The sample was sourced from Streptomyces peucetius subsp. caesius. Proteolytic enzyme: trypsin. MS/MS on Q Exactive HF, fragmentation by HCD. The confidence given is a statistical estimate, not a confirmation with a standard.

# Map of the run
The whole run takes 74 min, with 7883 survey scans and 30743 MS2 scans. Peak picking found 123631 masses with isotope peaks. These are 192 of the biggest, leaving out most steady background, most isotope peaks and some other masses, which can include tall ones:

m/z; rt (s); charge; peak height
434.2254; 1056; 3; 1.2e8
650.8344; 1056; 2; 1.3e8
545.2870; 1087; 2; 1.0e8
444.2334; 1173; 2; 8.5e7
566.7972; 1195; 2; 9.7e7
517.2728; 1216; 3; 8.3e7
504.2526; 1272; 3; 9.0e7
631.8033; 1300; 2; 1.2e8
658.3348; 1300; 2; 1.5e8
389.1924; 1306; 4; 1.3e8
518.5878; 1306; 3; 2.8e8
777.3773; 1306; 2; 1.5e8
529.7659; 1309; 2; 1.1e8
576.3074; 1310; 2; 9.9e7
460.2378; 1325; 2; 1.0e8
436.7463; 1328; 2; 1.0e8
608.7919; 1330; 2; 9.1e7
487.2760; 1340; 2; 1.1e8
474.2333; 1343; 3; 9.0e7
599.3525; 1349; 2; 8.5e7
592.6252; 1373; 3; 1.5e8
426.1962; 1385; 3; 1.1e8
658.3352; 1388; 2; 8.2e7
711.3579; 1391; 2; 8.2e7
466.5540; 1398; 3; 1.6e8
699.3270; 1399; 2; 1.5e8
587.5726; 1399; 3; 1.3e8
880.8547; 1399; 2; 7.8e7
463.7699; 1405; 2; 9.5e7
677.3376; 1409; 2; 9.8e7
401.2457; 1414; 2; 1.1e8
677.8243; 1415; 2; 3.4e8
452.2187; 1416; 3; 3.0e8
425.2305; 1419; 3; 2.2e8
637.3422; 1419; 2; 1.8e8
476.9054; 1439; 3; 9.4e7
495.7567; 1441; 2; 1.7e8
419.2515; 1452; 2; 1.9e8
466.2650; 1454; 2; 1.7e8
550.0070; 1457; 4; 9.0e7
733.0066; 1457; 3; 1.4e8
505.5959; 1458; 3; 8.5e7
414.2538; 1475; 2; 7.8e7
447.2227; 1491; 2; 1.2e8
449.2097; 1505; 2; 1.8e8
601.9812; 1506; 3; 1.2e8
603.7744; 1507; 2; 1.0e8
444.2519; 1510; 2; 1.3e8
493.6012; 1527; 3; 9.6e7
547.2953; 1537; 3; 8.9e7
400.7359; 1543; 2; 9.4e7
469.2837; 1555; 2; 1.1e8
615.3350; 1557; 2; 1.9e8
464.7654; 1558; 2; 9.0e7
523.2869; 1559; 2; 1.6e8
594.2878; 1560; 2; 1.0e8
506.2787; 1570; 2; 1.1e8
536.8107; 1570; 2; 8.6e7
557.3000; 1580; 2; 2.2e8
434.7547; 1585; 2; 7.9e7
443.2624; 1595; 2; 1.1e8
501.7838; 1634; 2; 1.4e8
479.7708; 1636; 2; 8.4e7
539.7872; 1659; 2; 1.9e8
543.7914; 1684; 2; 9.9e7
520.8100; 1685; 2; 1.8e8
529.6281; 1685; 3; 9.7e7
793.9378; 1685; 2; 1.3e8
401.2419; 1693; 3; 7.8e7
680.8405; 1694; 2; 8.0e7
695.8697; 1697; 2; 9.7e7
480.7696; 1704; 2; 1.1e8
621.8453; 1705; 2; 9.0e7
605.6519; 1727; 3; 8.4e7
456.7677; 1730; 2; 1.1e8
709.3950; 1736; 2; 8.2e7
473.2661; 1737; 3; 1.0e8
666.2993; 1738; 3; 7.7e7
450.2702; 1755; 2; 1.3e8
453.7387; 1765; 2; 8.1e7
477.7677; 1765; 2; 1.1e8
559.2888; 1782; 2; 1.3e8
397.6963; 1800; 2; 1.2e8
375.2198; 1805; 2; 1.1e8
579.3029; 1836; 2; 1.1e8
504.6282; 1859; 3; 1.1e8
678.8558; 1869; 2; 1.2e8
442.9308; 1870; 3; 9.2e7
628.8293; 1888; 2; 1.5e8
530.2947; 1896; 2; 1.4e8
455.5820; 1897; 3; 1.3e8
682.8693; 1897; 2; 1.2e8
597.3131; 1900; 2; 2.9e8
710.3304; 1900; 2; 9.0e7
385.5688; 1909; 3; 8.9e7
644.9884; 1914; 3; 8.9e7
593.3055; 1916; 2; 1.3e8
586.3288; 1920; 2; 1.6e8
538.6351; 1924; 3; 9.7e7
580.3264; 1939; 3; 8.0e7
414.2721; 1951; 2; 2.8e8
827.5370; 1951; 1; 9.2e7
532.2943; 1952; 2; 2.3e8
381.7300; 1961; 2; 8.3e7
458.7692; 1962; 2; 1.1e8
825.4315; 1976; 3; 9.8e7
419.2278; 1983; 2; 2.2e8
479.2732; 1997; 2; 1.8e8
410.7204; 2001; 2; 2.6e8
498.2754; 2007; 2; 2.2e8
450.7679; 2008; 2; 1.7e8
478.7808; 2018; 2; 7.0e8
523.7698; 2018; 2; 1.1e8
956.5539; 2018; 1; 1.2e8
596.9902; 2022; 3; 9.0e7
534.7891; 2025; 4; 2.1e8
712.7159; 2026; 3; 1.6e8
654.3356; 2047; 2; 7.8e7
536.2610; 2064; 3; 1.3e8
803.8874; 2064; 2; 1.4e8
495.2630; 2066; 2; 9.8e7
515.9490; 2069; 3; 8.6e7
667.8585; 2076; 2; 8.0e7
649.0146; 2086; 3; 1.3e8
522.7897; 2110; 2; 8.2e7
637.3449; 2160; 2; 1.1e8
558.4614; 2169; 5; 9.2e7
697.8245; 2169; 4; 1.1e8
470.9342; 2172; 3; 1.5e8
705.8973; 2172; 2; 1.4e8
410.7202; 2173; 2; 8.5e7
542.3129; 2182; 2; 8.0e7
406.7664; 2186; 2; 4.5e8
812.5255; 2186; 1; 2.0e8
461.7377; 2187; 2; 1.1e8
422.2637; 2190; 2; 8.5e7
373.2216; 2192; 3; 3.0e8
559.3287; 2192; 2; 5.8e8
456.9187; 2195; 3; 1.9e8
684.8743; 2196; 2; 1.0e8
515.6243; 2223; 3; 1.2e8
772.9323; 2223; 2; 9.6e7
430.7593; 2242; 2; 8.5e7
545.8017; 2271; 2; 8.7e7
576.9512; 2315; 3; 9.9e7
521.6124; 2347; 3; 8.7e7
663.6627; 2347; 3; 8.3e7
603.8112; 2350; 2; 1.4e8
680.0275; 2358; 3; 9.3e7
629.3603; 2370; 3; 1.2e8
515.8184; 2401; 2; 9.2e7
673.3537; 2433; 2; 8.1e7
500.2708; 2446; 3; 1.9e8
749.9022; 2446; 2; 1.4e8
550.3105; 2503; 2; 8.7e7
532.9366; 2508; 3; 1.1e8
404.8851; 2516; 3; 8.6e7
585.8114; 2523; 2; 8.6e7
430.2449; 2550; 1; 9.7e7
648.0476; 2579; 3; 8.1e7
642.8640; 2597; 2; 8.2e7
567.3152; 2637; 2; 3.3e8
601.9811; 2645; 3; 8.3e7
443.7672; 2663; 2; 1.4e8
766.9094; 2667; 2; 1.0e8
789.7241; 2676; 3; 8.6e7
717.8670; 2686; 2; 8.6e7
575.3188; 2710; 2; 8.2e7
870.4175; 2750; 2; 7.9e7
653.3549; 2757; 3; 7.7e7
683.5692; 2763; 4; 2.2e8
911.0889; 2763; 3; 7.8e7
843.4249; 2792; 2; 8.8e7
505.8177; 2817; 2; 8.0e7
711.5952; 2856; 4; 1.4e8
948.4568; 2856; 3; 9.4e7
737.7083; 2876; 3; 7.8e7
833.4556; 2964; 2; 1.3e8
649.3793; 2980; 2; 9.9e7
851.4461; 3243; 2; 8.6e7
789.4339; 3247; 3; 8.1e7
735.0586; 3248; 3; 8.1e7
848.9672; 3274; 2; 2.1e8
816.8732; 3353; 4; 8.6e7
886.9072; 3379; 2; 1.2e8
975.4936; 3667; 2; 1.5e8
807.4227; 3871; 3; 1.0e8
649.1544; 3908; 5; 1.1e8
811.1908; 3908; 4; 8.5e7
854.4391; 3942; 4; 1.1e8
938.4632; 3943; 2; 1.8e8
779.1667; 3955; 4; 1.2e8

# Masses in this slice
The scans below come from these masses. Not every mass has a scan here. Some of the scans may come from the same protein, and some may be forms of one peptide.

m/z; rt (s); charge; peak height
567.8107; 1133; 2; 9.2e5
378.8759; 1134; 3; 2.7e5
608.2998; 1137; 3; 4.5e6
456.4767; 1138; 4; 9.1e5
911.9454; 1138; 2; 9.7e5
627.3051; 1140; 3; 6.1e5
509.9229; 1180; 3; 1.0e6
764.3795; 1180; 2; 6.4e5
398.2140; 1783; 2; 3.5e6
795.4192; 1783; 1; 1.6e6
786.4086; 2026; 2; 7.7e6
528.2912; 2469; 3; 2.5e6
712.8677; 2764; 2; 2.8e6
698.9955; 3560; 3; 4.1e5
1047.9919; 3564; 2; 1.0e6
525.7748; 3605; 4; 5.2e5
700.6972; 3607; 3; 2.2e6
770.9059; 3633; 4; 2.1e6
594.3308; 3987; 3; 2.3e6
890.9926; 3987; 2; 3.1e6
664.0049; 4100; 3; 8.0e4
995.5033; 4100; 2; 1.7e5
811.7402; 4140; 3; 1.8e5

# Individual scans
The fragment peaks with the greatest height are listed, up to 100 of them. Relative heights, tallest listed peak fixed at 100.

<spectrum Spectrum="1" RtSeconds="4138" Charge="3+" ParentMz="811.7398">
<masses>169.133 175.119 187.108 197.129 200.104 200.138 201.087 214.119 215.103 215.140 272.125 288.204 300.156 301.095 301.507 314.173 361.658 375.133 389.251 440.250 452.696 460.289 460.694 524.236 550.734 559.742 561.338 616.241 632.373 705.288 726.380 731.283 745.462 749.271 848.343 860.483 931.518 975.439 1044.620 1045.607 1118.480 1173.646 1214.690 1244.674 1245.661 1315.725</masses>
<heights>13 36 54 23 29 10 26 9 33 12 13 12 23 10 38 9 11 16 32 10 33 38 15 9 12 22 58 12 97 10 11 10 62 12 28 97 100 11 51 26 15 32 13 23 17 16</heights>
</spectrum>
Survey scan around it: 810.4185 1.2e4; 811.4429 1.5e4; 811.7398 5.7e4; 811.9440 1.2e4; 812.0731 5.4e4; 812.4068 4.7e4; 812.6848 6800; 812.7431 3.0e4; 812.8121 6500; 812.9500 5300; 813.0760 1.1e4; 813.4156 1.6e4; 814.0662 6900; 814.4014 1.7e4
Explained peaks: y1 +R at 175.119 | y2 +L at 288.204 | y3 +T at 389.251 | y4 +A at 460.289 | y5 +T at 561.338 | y6 +A at 632.373 | y7 +L at 745.462 | y8 +D at 860.483 | y9 +A at 931.518 | y10 +L at 1044.620 | y11 +E at 1173.646 | y12 +A at 1244.674 | y13 +A at 1315.725 | b2 +DV at 215.103 | b3 +C[Carbamidomethyl] at 375.133 | b7 at 749.271 | b8 +V at 848.343 | b11 +AQA at 1118.480 | b6-H2O at 616.241 | a2 at 187.108 | internal TL-H2O at 197.129 | internal AQ at 200.104 | internal AE at 201.087 | internal AAA at 214.119 | internal TL at 215.140 | internal AAE at 272.125 | internal LAD at 300.156 | internal AEL at 314.173
Ranking:
1) DVC[Carbamidomethyl]GTTDVAQAAAELADLATATLR, very high

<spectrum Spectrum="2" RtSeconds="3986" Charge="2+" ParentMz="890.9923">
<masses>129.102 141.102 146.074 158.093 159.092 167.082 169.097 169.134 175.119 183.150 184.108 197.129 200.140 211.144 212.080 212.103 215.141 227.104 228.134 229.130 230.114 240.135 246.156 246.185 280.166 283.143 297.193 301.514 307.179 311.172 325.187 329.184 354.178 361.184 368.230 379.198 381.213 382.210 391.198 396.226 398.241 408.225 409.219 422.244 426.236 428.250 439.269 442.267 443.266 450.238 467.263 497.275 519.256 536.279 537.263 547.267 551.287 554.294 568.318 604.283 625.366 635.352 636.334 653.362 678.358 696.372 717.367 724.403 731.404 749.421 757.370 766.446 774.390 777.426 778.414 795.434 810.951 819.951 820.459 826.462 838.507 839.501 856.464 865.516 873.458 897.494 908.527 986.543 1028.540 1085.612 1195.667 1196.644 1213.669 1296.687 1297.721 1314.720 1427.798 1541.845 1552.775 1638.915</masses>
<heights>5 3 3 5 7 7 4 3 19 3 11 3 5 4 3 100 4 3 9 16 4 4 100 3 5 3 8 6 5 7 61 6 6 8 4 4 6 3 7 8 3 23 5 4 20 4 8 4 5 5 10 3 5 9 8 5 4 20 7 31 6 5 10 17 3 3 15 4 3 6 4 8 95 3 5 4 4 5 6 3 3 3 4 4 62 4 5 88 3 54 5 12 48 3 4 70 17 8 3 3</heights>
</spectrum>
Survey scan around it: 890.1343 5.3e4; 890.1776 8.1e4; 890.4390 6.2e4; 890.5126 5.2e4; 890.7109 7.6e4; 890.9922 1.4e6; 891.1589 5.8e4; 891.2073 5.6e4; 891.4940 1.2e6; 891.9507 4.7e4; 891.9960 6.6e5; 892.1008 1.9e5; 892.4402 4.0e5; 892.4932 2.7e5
Explained peaks: y1 +R at 175.119 | y2 +A at 246.156 | y3 +D at 361.184 | y4 +W at 547.267 | y5 +G at 604.283 | y6 +L at 717.367 | y7 +G at 774.390 | y8 +V at 873.458 | y9 +L at 986.543 | y10 +V at 1085.612 | y11 +Q at 1213.669 | y12 +T at 1314.720 | y13 +L at 1427.798 | y14 +N at 1541.845 | y15 +P at 1638.915 | y15++ at 819.951 | b3 +AAP at 240.135 | b4 +N at 354.178 | b5 +L at 467.263 | b6 +T at 568.318 | b7 +Q at 696.372 | b8 +V at 795.434 | b9 +L at 908.527 | y1-NH3 at 158.093 | y2-NH3 at 229.130 | y7-NH3 at 757.370 | y11-H2O at 1195.667 | y11-NH3 at 1196.644 | y12-H2O at 1296.687 | y15-H2O++ at 810.951 | b5-NH3 at 450.238 | b6-NH3 at 551.287 | b7-H2O at 678.358 | b8-H2O at 777.426 | b8-NH3 at 778.414 | a5 at 439.269 | internal AP-CO at 141.102 | internal AP at 169.097 | internal PN-CO at 184.108 | internal LT-H2O at 197.129 | internal NL-CO at 200.140 | internal PN at 212.103 | internal LT at 215.141 | internal NL at 228.134 | internal TQ at 230.114 | internal APN at 283.143 | internal NLT-H2O at 311.172 | internal PNL at 325.187 | internal NLT at 329.184 | internal APNL at 396.226 | internal PNLT at 426.236 | internal LTQV at 442.267 | internal PNLTQ at 554.294 | internal PNLTQV at 653.362 | imm. W at 159.092 | y15++ 13C at 820.459
Ranking:
1) AAPNLTQVLVGLGWDAR, very high

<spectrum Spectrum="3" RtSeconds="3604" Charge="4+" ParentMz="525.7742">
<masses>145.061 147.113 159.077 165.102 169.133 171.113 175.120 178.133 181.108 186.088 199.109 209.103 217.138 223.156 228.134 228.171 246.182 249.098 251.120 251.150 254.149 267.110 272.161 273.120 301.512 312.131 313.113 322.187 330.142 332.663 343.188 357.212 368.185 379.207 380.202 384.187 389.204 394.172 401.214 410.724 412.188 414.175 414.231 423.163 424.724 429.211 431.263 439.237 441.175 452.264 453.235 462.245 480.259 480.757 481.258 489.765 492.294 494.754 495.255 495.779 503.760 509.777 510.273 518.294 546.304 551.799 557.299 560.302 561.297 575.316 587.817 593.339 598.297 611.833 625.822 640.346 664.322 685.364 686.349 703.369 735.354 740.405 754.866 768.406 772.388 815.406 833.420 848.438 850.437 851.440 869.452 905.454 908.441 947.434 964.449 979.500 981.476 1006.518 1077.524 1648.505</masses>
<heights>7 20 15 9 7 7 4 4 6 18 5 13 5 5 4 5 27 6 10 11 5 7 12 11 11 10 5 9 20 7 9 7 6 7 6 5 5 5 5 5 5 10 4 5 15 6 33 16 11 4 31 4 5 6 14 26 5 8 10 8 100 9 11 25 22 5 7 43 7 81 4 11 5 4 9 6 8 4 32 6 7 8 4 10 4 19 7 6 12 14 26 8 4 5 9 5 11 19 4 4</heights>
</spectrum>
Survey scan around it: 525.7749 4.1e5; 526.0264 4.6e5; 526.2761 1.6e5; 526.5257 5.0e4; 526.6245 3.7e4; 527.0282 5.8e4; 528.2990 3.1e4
Explained peaks: y1 +K at 147.113 | y2 +V at 246.182 | y4 +GQ at 431.263 | y5 +S at 518.294 | y6 +G at 575.316 | y7 +Q at 703.369 | y8 +F at 850.437 | y9 +M at 981.476 | b2 +TG at 159.077 | b3 +L at 272.161 | b5 +AH at 480.259 | b6 +L at 593.339 | b7 +F at 740.405 | b8 +E at 869.452 | b9 +H at 1006.518 | b9++ at 503.760 | b10++ +L at 560.302 | b11++ +M at 625.822 | y2-H2O at 228.171 | y3-NH3 at 357.212 | y4-NH3 at 414.231 | y6-H2O at 557.299 | y7-H2O at 685.364 | y7-NH3 at 686.349 | y7-H2O++ at 343.188 | y8-NH3 at 833.420 | y9-NH3 at 964.449 | b3-H2O at 254.149 | b5-H2O at 462.245 | b8-H2O at 851.440 | b9-H2O++ at 494.754 | b13-NH3++ at 754.866 | a5 at 452.264 | internal GS at 145.061 | internal GL at 171.113 | internal AH-CO at 181.108 | internal QG at 186.088 | internal AH at 209.103 | internal HL-CO at 223.156 | internal QV at 228.134 | internal EH-H2O at 249.098 | internal HL at 251.150 | internal EH at 267.110 | internal QGS at 273.120 | internal LAH at 322.187 | internal QGSG at 330.142 | internal GLAH at 379.207 | internal FEH at 414.175 | b9-H2O++ 13C at 495.255
Ranking:
1) TGLAHLFEHLMFQGSGQVK, very high

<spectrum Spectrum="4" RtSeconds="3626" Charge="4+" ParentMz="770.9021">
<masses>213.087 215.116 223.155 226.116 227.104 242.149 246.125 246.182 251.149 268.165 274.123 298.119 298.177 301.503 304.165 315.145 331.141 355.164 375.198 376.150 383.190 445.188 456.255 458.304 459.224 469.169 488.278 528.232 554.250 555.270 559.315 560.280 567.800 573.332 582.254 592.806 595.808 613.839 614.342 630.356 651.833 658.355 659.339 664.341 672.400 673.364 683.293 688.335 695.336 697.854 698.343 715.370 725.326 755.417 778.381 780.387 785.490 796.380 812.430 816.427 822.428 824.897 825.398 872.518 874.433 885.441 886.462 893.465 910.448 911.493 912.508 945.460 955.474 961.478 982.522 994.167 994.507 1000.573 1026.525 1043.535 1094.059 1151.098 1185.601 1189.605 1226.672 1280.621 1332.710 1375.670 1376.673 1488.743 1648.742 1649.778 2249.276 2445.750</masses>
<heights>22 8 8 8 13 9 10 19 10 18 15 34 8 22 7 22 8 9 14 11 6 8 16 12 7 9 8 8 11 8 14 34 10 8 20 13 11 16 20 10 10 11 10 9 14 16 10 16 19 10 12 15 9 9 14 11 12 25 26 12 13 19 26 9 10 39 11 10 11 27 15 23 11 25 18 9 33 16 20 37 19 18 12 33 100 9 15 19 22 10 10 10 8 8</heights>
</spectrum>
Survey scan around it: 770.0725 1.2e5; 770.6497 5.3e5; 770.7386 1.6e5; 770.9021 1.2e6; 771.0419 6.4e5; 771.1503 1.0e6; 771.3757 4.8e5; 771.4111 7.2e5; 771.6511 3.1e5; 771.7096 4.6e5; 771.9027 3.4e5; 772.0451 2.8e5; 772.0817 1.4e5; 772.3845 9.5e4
Explained peaks: y2 +VK at 246.182 | y6 at 755.417 | y7 +G at 812.430 | y8 +V at 911.493 | y8++ at 456.255 | y9 +D at 1026.525 | y10 +Y at 1189.605 | y11 +W at 1375.670 | y11++ at 688.335 | y11+++ at 459.224 | y12 +L at 1488.743 | y13++ +C[Carbamidomethyl] at 824.897 | y14++ +V at 874.433 | y16++ +AA at 945.460 | y18++ +PV at 1043.535 | y19++ +T at 1094.059 | y26+++ at 994.167 | b7 at 780.387 | b8 +L at 893.465 | b9 +T at 994.507 | b13 at 1332.710 | internal VAA at 242.149 | internal PVA at 268.165 | internal TPV at 298.177 | internal AVC[Carbamidomethyl] at 331.141 | internal LSED at 445.188 | internal SEDH at 469.169 | y13++ 13C at 825.398 | y11 13C at 1376.673
Ranking:
1) VVLSEDHLTPVAAVC[Carbamidomethyl]LWYDVGSRHEVK picked at isotope +1, very high

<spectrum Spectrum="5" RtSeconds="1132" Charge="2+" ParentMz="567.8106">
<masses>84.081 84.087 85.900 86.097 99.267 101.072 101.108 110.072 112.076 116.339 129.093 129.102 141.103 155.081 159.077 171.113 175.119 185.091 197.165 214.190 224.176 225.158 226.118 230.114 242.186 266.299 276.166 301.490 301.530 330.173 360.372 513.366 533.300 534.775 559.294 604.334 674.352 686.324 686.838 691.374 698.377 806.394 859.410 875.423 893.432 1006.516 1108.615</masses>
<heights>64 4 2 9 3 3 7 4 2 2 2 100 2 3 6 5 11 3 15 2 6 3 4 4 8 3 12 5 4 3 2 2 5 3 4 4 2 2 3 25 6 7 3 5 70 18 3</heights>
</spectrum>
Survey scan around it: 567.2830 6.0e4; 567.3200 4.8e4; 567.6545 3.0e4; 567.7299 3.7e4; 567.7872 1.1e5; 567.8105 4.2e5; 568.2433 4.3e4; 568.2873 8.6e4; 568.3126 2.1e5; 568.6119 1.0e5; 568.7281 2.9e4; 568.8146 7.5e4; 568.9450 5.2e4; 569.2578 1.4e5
Explained peaks: y1 +R at 175.119 | y5 at 533.300 | y6 +A at 604.334 | y7 +S at 691.374 | y8 +D at 806.394 | y9 +S at 893.432 | y10 +I at 1006.516 | b2 +KI at 242.186 | y3-NH3 at 330.173 | y7-NH3 at 674.352 | y9-H2O at 875.423 | b2-H2O at 224.176 | b2-NH3 at 225.158 | a1 at 101.108 | a2 at 214.190 | prec-NH3++ at 559.294 | internal SA at 159.077 | imm. K-NH3 at 84.081 | imm. L/I at 86.097
Ranking:
1) KISDSASVTAR, very high

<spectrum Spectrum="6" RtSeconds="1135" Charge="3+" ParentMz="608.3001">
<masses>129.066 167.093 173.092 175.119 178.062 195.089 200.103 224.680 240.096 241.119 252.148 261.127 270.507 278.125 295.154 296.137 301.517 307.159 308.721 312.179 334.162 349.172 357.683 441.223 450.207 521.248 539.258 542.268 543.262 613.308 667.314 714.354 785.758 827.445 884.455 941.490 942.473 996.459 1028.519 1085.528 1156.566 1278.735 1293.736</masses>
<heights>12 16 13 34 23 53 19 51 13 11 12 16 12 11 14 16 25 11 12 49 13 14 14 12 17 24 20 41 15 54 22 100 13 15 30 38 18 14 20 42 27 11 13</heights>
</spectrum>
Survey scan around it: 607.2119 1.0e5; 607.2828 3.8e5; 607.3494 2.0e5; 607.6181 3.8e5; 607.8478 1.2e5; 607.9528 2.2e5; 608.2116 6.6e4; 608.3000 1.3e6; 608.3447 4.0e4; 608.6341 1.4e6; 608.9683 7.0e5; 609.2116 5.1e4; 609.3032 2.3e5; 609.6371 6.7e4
Explained peaks: y1 +R at 175.119 | y2 +H at 312.179 | y3 +E at 441.223 | y4 +T at 542.268 | y5 +A at 613.308 | y5++ at 307.159 | y6 +T at 714.354 | y6++ at 357.683 | y7 +L at 827.445 | y8 +G at 884.455 | y9 +G at 941.490 | y10 +S at 1028.519 | y11 +G at 1085.528 | y11++ at 543.262 | y12 +A at 1156.566 | b2 +GH at 195.089 | b3 +T at 296.137 | b6 +ATA at 539.258 | b7 +Q at 667.314 | b7++ at 334.162 | b12 at 996.459 | y2-NH3 at 295.154 | y6-NH3++ at 349.172 | b3-H2O at 278.125 | b5-H2O at 450.207 | b6-H2O at 521.248 | b6-H2O++ at 261.127 | a2 at 167.093 | internal AG at 129.066 | internal TA at 173.092 | internal AQ at 200.103
Ranking:
1) GHTATAQAGSGGLTATEHR, very high

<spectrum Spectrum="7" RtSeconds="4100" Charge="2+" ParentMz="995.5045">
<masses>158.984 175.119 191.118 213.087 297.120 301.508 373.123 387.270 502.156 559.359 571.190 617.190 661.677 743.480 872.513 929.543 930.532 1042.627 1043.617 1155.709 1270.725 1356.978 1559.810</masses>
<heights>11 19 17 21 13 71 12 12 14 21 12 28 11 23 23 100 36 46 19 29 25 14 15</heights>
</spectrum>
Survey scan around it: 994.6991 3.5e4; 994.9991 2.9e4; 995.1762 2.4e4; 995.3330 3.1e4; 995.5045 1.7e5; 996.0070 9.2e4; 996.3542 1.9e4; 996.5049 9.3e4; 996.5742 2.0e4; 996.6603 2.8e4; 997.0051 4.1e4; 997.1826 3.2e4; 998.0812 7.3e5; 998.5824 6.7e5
Explained peaks: y1 +R at 175.119 | y3 +LV at 387.270 | y5 +TA at 559.359 | y7 +AI at 743.480 | y8 +E at 872.513 | y9 +G at 929.543 | y10 +L at 1042.627 | y11 +L at 1155.709 | y12 +D at 1270.725 | y14 +C[Carbamidomethyl]E at 1559.810 | a2 at 191.118 | internal PD at 213.087 | internal PDC[Carbamidomethyl]ED at 617.190
Ranking:
1) AFPDC[Carbamidomethyl]EDLLGEAITALVR, very high

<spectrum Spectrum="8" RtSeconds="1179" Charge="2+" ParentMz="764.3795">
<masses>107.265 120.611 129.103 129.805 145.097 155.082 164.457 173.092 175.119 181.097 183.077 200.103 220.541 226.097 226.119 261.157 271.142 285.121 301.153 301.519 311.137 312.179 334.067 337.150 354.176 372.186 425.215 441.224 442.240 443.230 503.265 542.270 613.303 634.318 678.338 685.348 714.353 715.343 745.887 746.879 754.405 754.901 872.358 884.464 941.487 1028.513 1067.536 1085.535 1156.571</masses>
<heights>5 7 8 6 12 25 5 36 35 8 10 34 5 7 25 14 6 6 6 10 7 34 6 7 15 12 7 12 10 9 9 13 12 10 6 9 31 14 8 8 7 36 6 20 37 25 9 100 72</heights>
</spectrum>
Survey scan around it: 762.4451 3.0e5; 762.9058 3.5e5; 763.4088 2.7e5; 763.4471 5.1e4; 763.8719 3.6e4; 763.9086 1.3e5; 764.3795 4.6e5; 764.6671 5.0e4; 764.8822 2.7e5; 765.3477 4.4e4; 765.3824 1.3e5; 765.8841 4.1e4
Relative to scan 6, the neutral mass is about 295.13 Da lighter. Recurring here: that scan's y4, y5, y6, y8, y9, y10, y11 and y12. Shifted by that mass: scan 6's b7 to 372.186 (b4 here).
Explained peaks: y1 +R at 175.119 | y2 +H at 312.179 | y3 +E at 441.224 | y4 +T at 542.270 | y5 +A at 613.303 | y6 +T at 714.353 | y8 +GL at 884.464 | y9 +G at 941.487 | y10 +S at 1028.513 | y11 +G at 1085.535 | y12 +A at 1156.571 | y14++ +AQ at 678.338 | b2 +AT at 173.092 | b4 +AQ at 372.186 | b5 +A at 443.230 | b2-H2O at 155.082 | b3-H2O at 226.119 | b4-H2O at 354.176 | b5-H2O at 425.215 | a2 at 145.097 | internal AQ at 200.103 | internal AQA at 271.142 | internal TAQ at 301.153
Ranking:
1) ATAQAGSGGLTATEHR, very high

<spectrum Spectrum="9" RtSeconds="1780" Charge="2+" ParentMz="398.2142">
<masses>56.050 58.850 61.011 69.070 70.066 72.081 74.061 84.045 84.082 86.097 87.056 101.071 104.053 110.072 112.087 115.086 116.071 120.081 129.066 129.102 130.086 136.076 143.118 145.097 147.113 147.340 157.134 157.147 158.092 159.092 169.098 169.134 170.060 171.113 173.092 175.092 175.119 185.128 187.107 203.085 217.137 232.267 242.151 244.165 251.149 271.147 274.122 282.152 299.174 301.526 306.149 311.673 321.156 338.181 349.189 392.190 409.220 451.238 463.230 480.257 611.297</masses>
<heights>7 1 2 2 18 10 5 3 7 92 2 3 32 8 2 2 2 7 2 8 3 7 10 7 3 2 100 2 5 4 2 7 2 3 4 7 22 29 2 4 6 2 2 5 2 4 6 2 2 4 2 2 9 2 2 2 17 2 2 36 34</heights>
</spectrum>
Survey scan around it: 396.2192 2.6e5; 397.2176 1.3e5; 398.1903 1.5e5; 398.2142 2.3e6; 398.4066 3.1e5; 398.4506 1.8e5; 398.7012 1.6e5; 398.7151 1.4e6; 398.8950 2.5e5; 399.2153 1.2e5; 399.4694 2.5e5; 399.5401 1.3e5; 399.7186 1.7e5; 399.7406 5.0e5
Explained peaks: y1 +R at 175.119 | y2 +Y at 338.181 | y3 +A at 409.220 | y4 +A at 480.257 | y5 +M at 611.297 | y5++ at 306.149 | b2 +AL at 185.128 | y1-NH3 at 158.092 | y2-NH3 at 321.156 | y3-NH3 at 392.190 | y4-NH3 at 463.230 | a2 at 157.134 | internal MA at 203.085 | internal MAA at 274.122 | imm. L/I at 86.097 | imm. M at 104.053 | imm. R-NH3 at 112.087 | imm. Y at 136.076
Ranking:
1) ALMAAYR, very high

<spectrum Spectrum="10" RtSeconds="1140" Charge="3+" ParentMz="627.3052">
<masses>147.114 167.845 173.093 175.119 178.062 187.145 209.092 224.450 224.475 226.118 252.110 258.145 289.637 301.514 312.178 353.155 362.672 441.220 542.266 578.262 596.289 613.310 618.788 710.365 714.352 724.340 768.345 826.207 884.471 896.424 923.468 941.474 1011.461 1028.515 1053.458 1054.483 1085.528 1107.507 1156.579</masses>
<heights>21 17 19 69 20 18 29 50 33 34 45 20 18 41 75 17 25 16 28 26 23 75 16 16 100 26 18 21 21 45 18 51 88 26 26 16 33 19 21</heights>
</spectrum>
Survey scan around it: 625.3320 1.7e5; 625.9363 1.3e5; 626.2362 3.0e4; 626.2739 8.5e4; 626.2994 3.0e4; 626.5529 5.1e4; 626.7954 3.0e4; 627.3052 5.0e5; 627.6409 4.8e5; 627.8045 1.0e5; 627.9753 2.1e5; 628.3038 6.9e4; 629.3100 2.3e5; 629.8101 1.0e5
Compared with scan 6, the neutral mass is about 57.02 Da heavier. Shared peaks include that scan's y4, y5, y6, y8, y9, y10, y11 and y12. Moved by the same mass, divided by the ion's charge: scan 6's b2 to 252.110, b3 to 353.155, b7 to 724.340, b7++ to 362.672, b12 to 1053.458.
Explained peaks: y1 +R at 175.119 | y2 +H at 312.178 | y3 +E at 441.220 | y4 +T at 542.266 | y5 +A at 613.310 | y6 +T at 714.352 | y8 +GL at 884.471 | y9 +G at 941.474 | y10 +S at 1028.515 | y11 +G at 1085.528 | y12 +A at 1156.579 | b2 +[Carbamidomethyl]-GH at 252.110 | b3 +T at 353.155 | b6 +ATA at 596.289 | b7 +Q at 724.340 | b7++ at 362.672 | b12 at 1053.458 | y9-H2O at 923.468 | b6-H2O at 578.262 | b6-H2O++ at 289.637 | internal TA at 173.093
Ranking:
1) [Carbamidomethyl]-GHTATAQAGSGGLTATEHR, moderate

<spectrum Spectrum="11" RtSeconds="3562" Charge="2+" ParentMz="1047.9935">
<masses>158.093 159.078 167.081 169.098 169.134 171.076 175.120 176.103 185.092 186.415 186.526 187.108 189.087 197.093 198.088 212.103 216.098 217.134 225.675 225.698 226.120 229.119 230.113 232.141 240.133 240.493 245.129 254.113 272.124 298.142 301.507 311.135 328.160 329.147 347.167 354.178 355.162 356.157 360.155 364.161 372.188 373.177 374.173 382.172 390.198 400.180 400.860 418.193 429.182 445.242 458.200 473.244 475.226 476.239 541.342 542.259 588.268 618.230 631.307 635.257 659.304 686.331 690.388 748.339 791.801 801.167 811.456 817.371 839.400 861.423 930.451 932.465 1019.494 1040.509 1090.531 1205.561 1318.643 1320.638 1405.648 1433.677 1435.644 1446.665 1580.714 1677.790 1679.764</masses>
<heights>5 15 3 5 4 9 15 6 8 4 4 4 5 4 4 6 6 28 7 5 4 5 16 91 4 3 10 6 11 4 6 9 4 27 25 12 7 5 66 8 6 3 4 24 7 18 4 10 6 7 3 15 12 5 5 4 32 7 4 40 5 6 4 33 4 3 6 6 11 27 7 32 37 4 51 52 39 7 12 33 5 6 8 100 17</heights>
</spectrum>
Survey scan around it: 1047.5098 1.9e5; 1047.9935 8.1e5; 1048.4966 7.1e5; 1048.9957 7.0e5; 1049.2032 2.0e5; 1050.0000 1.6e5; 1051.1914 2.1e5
Explained peaks: y1 +R at 175.120 | y2 +G at 232.141 | y3 +N[Deamidated] at 347.167 | y4 +Q at 475.226 | y5 +C[Carbamidomethyl] at 635.257 | y6 +L at 748.339 | y7 +L at 861.423 | y8 +A at 932.465 | y9 +S at 1019.494 | y10 +A at 1090.531 | y11 +D at 1205.561 | y12 +L at 1318.643 | y13 +D at 1433.677 | y15 +PF at 1677.790 | y15++ at 839.400 | b2 +ST at 189.087 | b5 +TGA at 418.193 | y1-NH3 at 158.093 | y4-NH3 at 458.200 | y5-NH3 at 618.230 | b2-H2O at 171.076 | b3-H2O at 272.124 | b4-H2O at 329.147 | b5-H2O at 400.180 | a5 at 390.198 | internal TG at 159.078 | internal AP at 169.098 | internal TGA-H2O at 212.103 | internal PF-CO at 217.134 | internal GAP at 226.120 | internal DL at 229.119 | internal TGA at 230.113 | internal PF at 245.129 | internal PFD at 360.155 | internal PFDLD at 588.268 | internal PFDLDA at 659.304
Ranking:
1) STTGAPFDLDASALLC[Carbamidomethyl]QN[Deamidated]GR, very high

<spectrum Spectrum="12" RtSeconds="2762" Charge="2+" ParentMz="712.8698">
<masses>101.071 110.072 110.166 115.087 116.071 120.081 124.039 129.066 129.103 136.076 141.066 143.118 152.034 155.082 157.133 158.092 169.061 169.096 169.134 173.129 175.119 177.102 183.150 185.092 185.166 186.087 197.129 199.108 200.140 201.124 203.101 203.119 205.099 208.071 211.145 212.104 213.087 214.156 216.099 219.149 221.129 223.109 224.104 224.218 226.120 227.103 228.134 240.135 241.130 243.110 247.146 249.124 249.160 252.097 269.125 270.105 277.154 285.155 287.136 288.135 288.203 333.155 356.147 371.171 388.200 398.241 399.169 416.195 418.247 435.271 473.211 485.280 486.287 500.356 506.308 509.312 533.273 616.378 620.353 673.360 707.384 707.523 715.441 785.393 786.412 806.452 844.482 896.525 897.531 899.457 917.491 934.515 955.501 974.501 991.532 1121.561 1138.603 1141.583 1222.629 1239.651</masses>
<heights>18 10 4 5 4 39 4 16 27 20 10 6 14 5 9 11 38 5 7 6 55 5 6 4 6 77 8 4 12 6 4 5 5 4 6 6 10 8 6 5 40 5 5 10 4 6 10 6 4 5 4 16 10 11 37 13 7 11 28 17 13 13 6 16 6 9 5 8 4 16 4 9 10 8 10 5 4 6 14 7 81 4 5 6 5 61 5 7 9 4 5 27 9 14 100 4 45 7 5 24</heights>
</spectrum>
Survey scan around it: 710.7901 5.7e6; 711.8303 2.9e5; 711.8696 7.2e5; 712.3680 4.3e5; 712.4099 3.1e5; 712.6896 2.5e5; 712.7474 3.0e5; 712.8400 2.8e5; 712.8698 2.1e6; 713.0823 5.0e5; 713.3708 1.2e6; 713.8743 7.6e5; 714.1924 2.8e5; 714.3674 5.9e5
Explained peaks: y1 +R at 175.119 | y2 +I at 288.203 | y3 +F at 435.271 | y4 +A at 506.308 | y5 +N at 620.353 | y6 +S at 707.384 | y7 +V at 806.452 | y8 +Q at 934.515 | y9 +G at 991.532 | y10 +F at 1138.603 | y11 +T at 1239.651 | b2 +GQ at 186.087 | b3 +T at 287.136 | y3-NH3 at 418.247 | y8-NH3 at 917.491 | y9-NH3 at 974.501 | y11-NH3 at 1222.629 | b2-NH3 at 169.061 | b3-H2O at 269.125 | b3-NH3 at 270.105 | b4-H2O at 416.195 | b5-H2O at 473.211 | a2 at 158.092 | internal FG-CO at 177.102 | internal QV-CO at 200.140 | internal FG at 205.099 | internal TF-CO at 221.129 | internal QV at 228.134 | internal TF at 249.124 | internal GQV at 285.155 | internal FGQ at 333.155 | imm. Q at 101.071 | imm. F at 120.081
Ranking:
1) GQTFGQVSNAFIR, very high

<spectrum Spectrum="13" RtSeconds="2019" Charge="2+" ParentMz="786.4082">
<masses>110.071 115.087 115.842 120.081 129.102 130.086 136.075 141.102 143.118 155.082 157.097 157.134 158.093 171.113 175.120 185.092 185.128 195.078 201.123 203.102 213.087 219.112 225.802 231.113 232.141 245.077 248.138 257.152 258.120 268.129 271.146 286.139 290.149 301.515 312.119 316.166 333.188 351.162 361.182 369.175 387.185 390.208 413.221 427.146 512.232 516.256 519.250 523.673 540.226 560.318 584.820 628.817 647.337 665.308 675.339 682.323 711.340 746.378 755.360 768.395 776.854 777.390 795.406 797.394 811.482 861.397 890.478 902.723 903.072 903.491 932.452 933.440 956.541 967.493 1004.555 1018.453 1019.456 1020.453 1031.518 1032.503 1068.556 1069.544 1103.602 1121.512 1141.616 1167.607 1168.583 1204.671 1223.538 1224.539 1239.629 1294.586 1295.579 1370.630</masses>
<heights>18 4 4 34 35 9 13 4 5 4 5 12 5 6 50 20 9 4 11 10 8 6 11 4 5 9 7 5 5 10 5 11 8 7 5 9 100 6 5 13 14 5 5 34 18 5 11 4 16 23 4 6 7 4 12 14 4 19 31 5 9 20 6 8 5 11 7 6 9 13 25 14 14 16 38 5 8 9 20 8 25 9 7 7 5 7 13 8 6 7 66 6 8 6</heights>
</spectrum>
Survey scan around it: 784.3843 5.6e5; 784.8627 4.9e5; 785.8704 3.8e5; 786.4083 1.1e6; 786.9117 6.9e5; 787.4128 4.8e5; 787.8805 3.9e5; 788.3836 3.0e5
Explained peaks: y1 +R at 175.120 | y3 +GT at 333.188 | y6 +PHD at 682.323 | y7 +L at 795.406 | y11++ at 628.817 | b2 +AL at 185.128 | b3 +M at 316.166 | b8 at 890.478 | b11 +PHD at 1239.629 | y1-NH3 at 158.093 | y6-NH3 at 665.308 | y10-H2O at 1167.607 | y10-NH3 at 1168.583 | y12-NH3 at 1370.630 | a2 at 157.134 | prec-H2O++ at 777.390 | imm. H at 110.071 | imm. Y at 136.075
Ranking:
1) ALMAAYRLPHDGTR, low

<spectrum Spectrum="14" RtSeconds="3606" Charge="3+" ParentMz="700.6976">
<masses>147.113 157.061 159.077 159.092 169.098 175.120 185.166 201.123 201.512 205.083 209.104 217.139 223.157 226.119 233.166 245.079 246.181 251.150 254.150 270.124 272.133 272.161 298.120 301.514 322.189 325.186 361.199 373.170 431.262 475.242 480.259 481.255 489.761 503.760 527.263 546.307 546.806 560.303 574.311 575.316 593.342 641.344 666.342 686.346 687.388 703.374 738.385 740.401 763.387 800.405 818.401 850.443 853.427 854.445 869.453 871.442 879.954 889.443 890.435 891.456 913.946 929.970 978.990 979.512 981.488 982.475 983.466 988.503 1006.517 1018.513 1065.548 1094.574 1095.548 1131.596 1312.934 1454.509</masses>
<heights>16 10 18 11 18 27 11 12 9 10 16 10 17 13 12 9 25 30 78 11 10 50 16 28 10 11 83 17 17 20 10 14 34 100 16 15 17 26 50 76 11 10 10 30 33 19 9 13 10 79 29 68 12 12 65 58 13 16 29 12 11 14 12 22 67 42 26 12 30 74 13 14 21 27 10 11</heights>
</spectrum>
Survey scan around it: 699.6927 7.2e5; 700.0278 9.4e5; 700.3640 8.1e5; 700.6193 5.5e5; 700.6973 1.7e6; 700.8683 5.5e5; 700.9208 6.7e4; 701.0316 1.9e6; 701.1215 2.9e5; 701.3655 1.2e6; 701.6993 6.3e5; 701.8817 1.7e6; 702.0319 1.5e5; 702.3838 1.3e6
Same neutral mass as scan 3, in a different charge state and at about the same time. Shared peaks include scan 3's b10++, y1, y2, y4, y6, y7, y8 and y9.
Explained peaks: y1 +K at 147.113 | y2 +V at 246.181 | y4 +GQ at 431.262 | y6 +GS at 575.316 | y7 +Q at 703.374 | y8 +F at 850.443 | y9 +M at 981.488 | y10 +L at 1094.574 | b2 +TG at 159.077 | b3 +L at 272.161 | b5 +AH at 480.259 | b6 +L at 593.342 | b8 +FE at 869.453 | b9 +H at 1006.517 | b9++ at 503.760 | b10++ +L at 560.303 | b13++ +MFQ at 763.387 | y7-NH3 at 686.346 | b3-H2O at 254.150 | b4-H2O at 325.186 | b9-H2O at 988.503 | internal LAH at 322.189 | internal HLFE at 527.263
Ranking:
1) TGLAHLFEHLMFQGSGQVK, very high

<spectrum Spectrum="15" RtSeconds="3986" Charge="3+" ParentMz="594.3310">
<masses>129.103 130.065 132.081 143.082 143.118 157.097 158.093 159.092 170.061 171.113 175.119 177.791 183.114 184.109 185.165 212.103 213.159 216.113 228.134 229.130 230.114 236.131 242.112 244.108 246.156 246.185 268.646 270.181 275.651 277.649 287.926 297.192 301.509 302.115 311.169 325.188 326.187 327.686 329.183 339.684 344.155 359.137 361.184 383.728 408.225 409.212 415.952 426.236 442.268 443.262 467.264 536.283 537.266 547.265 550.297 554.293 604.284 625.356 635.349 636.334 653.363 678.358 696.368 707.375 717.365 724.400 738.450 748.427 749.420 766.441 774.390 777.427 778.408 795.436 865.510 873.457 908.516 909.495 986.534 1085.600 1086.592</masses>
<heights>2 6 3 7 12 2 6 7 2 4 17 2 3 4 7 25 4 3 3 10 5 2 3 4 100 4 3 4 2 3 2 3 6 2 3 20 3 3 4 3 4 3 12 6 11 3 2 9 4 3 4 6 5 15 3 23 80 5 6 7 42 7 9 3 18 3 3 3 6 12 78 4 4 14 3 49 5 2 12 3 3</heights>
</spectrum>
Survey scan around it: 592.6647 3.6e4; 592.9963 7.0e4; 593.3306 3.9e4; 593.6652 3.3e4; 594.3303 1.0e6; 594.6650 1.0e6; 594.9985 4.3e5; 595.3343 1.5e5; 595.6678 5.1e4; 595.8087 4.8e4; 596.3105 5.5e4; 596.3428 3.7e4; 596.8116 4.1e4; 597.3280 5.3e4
The same neutral mass as scan 2, at another charge and at about the same time. Shared peaks include scan 2's y2, y3, y4, y5, y6, y7, y8 and y9.
Explained peaks: y1 +R at 175.119 | y2 +A at 246.156 | y3 +D at 361.184 | y4 +W at 547.265 | y5 +G at 604.284 | y6 +L at 717.365 | y7 +G at 774.390 | y8 +V at 873.457 | y9 +L at 986.534 | b2 +AA at 143.082 | b5 +PNL at 467.264 | b7 +TQ at 696.368 | b8 +V at 795.436 | b9 +L at 908.516 | y1-NH3 at 158.093 | y2-NH3 at 229.130 | y3-NH3 at 344.155 | b6-H2O at 550.297 | b7-H2O at 678.358 | b8-H2O at 777.427 | b8-NH3 at 778.408 | internal VG-CO at 129.103 | internal GL-CO at 143.118 | internal VG at 157.097 | internal GL at 171.113 | internal PN-CO at 184.109 | internal VL-CO at 185.165 | internal PN at 212.103 | internal VL at 213.159 | internal GW-CO at 216.113 | internal NL at 228.134 | internal TQ at 230.114 | internal GW at 244.108 | internal LVG at 270.181 | internal WD at 302.115 | internal NLT-H2O at 311.169 | internal PNL at 325.188 | internal NLT at 329.183 | internal GWD at 359.137 | internal PNLT at 426.236 | internal LTQV at 442.268 | internal PNLTQ at 554.293 | internal PNLTQV at 653.363 | imm. W at 159.092
Ranking:
1) AAPNLTQVLVGLGWDAR, very high

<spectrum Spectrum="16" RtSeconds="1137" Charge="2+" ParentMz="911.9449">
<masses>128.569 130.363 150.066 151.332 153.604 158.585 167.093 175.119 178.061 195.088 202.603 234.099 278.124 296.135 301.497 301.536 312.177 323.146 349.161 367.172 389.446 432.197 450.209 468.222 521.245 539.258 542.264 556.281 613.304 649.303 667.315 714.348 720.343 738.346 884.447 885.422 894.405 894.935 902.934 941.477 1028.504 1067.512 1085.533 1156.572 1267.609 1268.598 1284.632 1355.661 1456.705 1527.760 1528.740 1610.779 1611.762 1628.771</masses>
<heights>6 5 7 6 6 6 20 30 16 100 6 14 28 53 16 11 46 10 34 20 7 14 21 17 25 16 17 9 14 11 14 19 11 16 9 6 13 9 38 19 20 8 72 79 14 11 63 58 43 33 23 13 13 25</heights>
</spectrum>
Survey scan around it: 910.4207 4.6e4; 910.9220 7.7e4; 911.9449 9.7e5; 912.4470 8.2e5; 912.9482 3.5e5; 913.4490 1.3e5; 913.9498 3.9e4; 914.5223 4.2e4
Same neutral mass as scan 6, in a different charge state and at about the same time. The peaks in common include scan 6's y4, y5, y6, y8, y9, y10, y11 and y12.
Explained peaks: y1 +R at 175.119 | y2 +H at 312.177 | y4 +TE at 542.264 | y5 +A at 613.304 | y6 +T at 714.348 | y8 +GL at 884.447 | y9 +G at 941.477 | y10 +S at 1028.504 | y11 +G at 1085.533 | y12 +A at 1156.572 | y13 +Q at 1284.632 | y14 +A at 1355.661 | y15 +T at 1456.705 | y16 +A at 1527.760 | y17 +T at 1628.771 | b2 +GH at 195.088 | b3 +T at 296.135 | b4 +A at 367.172 | b5 +T at 468.222 | b6 +A at 539.258 | b7 +Q at 667.315 | b8 +A at 738.346 | y11-H2O at 1067.512 | y13-NH3 at 1267.609 | y17-H2O at 1610.779 | y17-NH3 at 1611.762 | b3-H2O at 278.124 | b4-H2O at 349.161 | b5-H2O at 450.209 | b6-H2O at 521.245 | b7-H2O at 649.303 | b8-H2O at 720.343 | a2 at 167.093 | prec-H2O++ at 902.934
Ranking:
1) GHTATAQAGSGGLTATEHR, very high

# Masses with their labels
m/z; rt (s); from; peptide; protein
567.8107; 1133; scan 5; KISDSASVTAR; -
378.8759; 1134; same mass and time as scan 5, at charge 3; KISDSASVTAR; -
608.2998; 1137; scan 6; GHTATAQAGSGGLTATEHR; Insulinase family protein (A0ABY6ID21)
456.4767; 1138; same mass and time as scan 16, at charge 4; GHTATAQAGSGGLTATEHR; Insulinase family protein (A0ABY6ID21)
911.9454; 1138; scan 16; GHTATAQAGSGGLTATEHR; Insulinase family protein (A0ABY6ID21)
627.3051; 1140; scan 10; [Carbamidomethyl]-GHTATAQAGSGGLTATEHR (uncertain); Insulinase family protein (A0ABY6ID21), if the peptide is right
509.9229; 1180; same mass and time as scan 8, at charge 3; ATAQAGSGGLTATEHR; Insulinase family protein (A0ABY6ID21)
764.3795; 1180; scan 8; ATAQAGSGGLTATEHR; Insulinase family protein (A0ABY6ID21)
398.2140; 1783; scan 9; ALMAAYR; Insulinase family protein (A0ABY6ID21)
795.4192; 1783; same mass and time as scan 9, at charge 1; ALMAAYR; Insulinase family protein (A0ABY6ID21)
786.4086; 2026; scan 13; ALMAAYRLPHDGTR (uncertain); Insulinase family protein (A0ABY6ID21), if the peptide is right
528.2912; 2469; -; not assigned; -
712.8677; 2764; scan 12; GQTFGQVSNAFIR; TerD family protein (A0ABY6I595)
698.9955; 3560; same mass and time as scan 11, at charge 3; STTGAPFDLDASALLC[Carbamidomethyl]QN[Deamidated]GR; TerD family protein (A0ABY6I595)
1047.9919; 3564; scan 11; STTGAPFDLDASALLC[Carbamidomethyl]QN[Deamidated]GR; TerD family protein (A0ABY6I595)
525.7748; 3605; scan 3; TGLAHLFEHLMFQGSGQVK; Insulinase family protein (A0ABY6ID21)
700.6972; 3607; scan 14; TGLAHLFEHLMFQGSGQVK; Insulinase family protein (A0ABY6ID21)
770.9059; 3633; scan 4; VVLSEDHLTPVAAVC[Carbamidomethyl]LWYDVGSRHEVK picked at isotope +1; Insulinase family protein (A0ABY6ID21)
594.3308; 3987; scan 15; AAPNLTQVLVGLGWDAR; TerD family protein (A0ABY6I595)
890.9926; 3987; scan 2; AAPNLTQVLVGLGWDAR; TerD family protein (A0ABY6I595)
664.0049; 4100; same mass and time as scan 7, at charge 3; AFPDC[Carbamidomethyl]EDLLGEAITALVR; -
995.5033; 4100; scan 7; AFPDC[Carbamidomethyl]EDLLGEAITALVR; -
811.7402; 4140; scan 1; DVC[Carbamidomethyl]GTTDVAQAAAELADLATATLR; -

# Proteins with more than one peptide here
- Scans 2, 11, 12 and 15: 3 peptides of TerD family protein (OGH68_10695, A0ABY6I595). These scans cover residues 16-52 and 117-129 of its 191 residues.
- Scans 3, 4, 6, 8, 9, 14 and 16: 5 peptides of Insulinase family protein (OGH68_27895, A0ABY6ID21). These scans cover residues 2-20, 27-53, 56-74 and 260-266 of its 449 residues. Scans 10 and 13 may belong here too.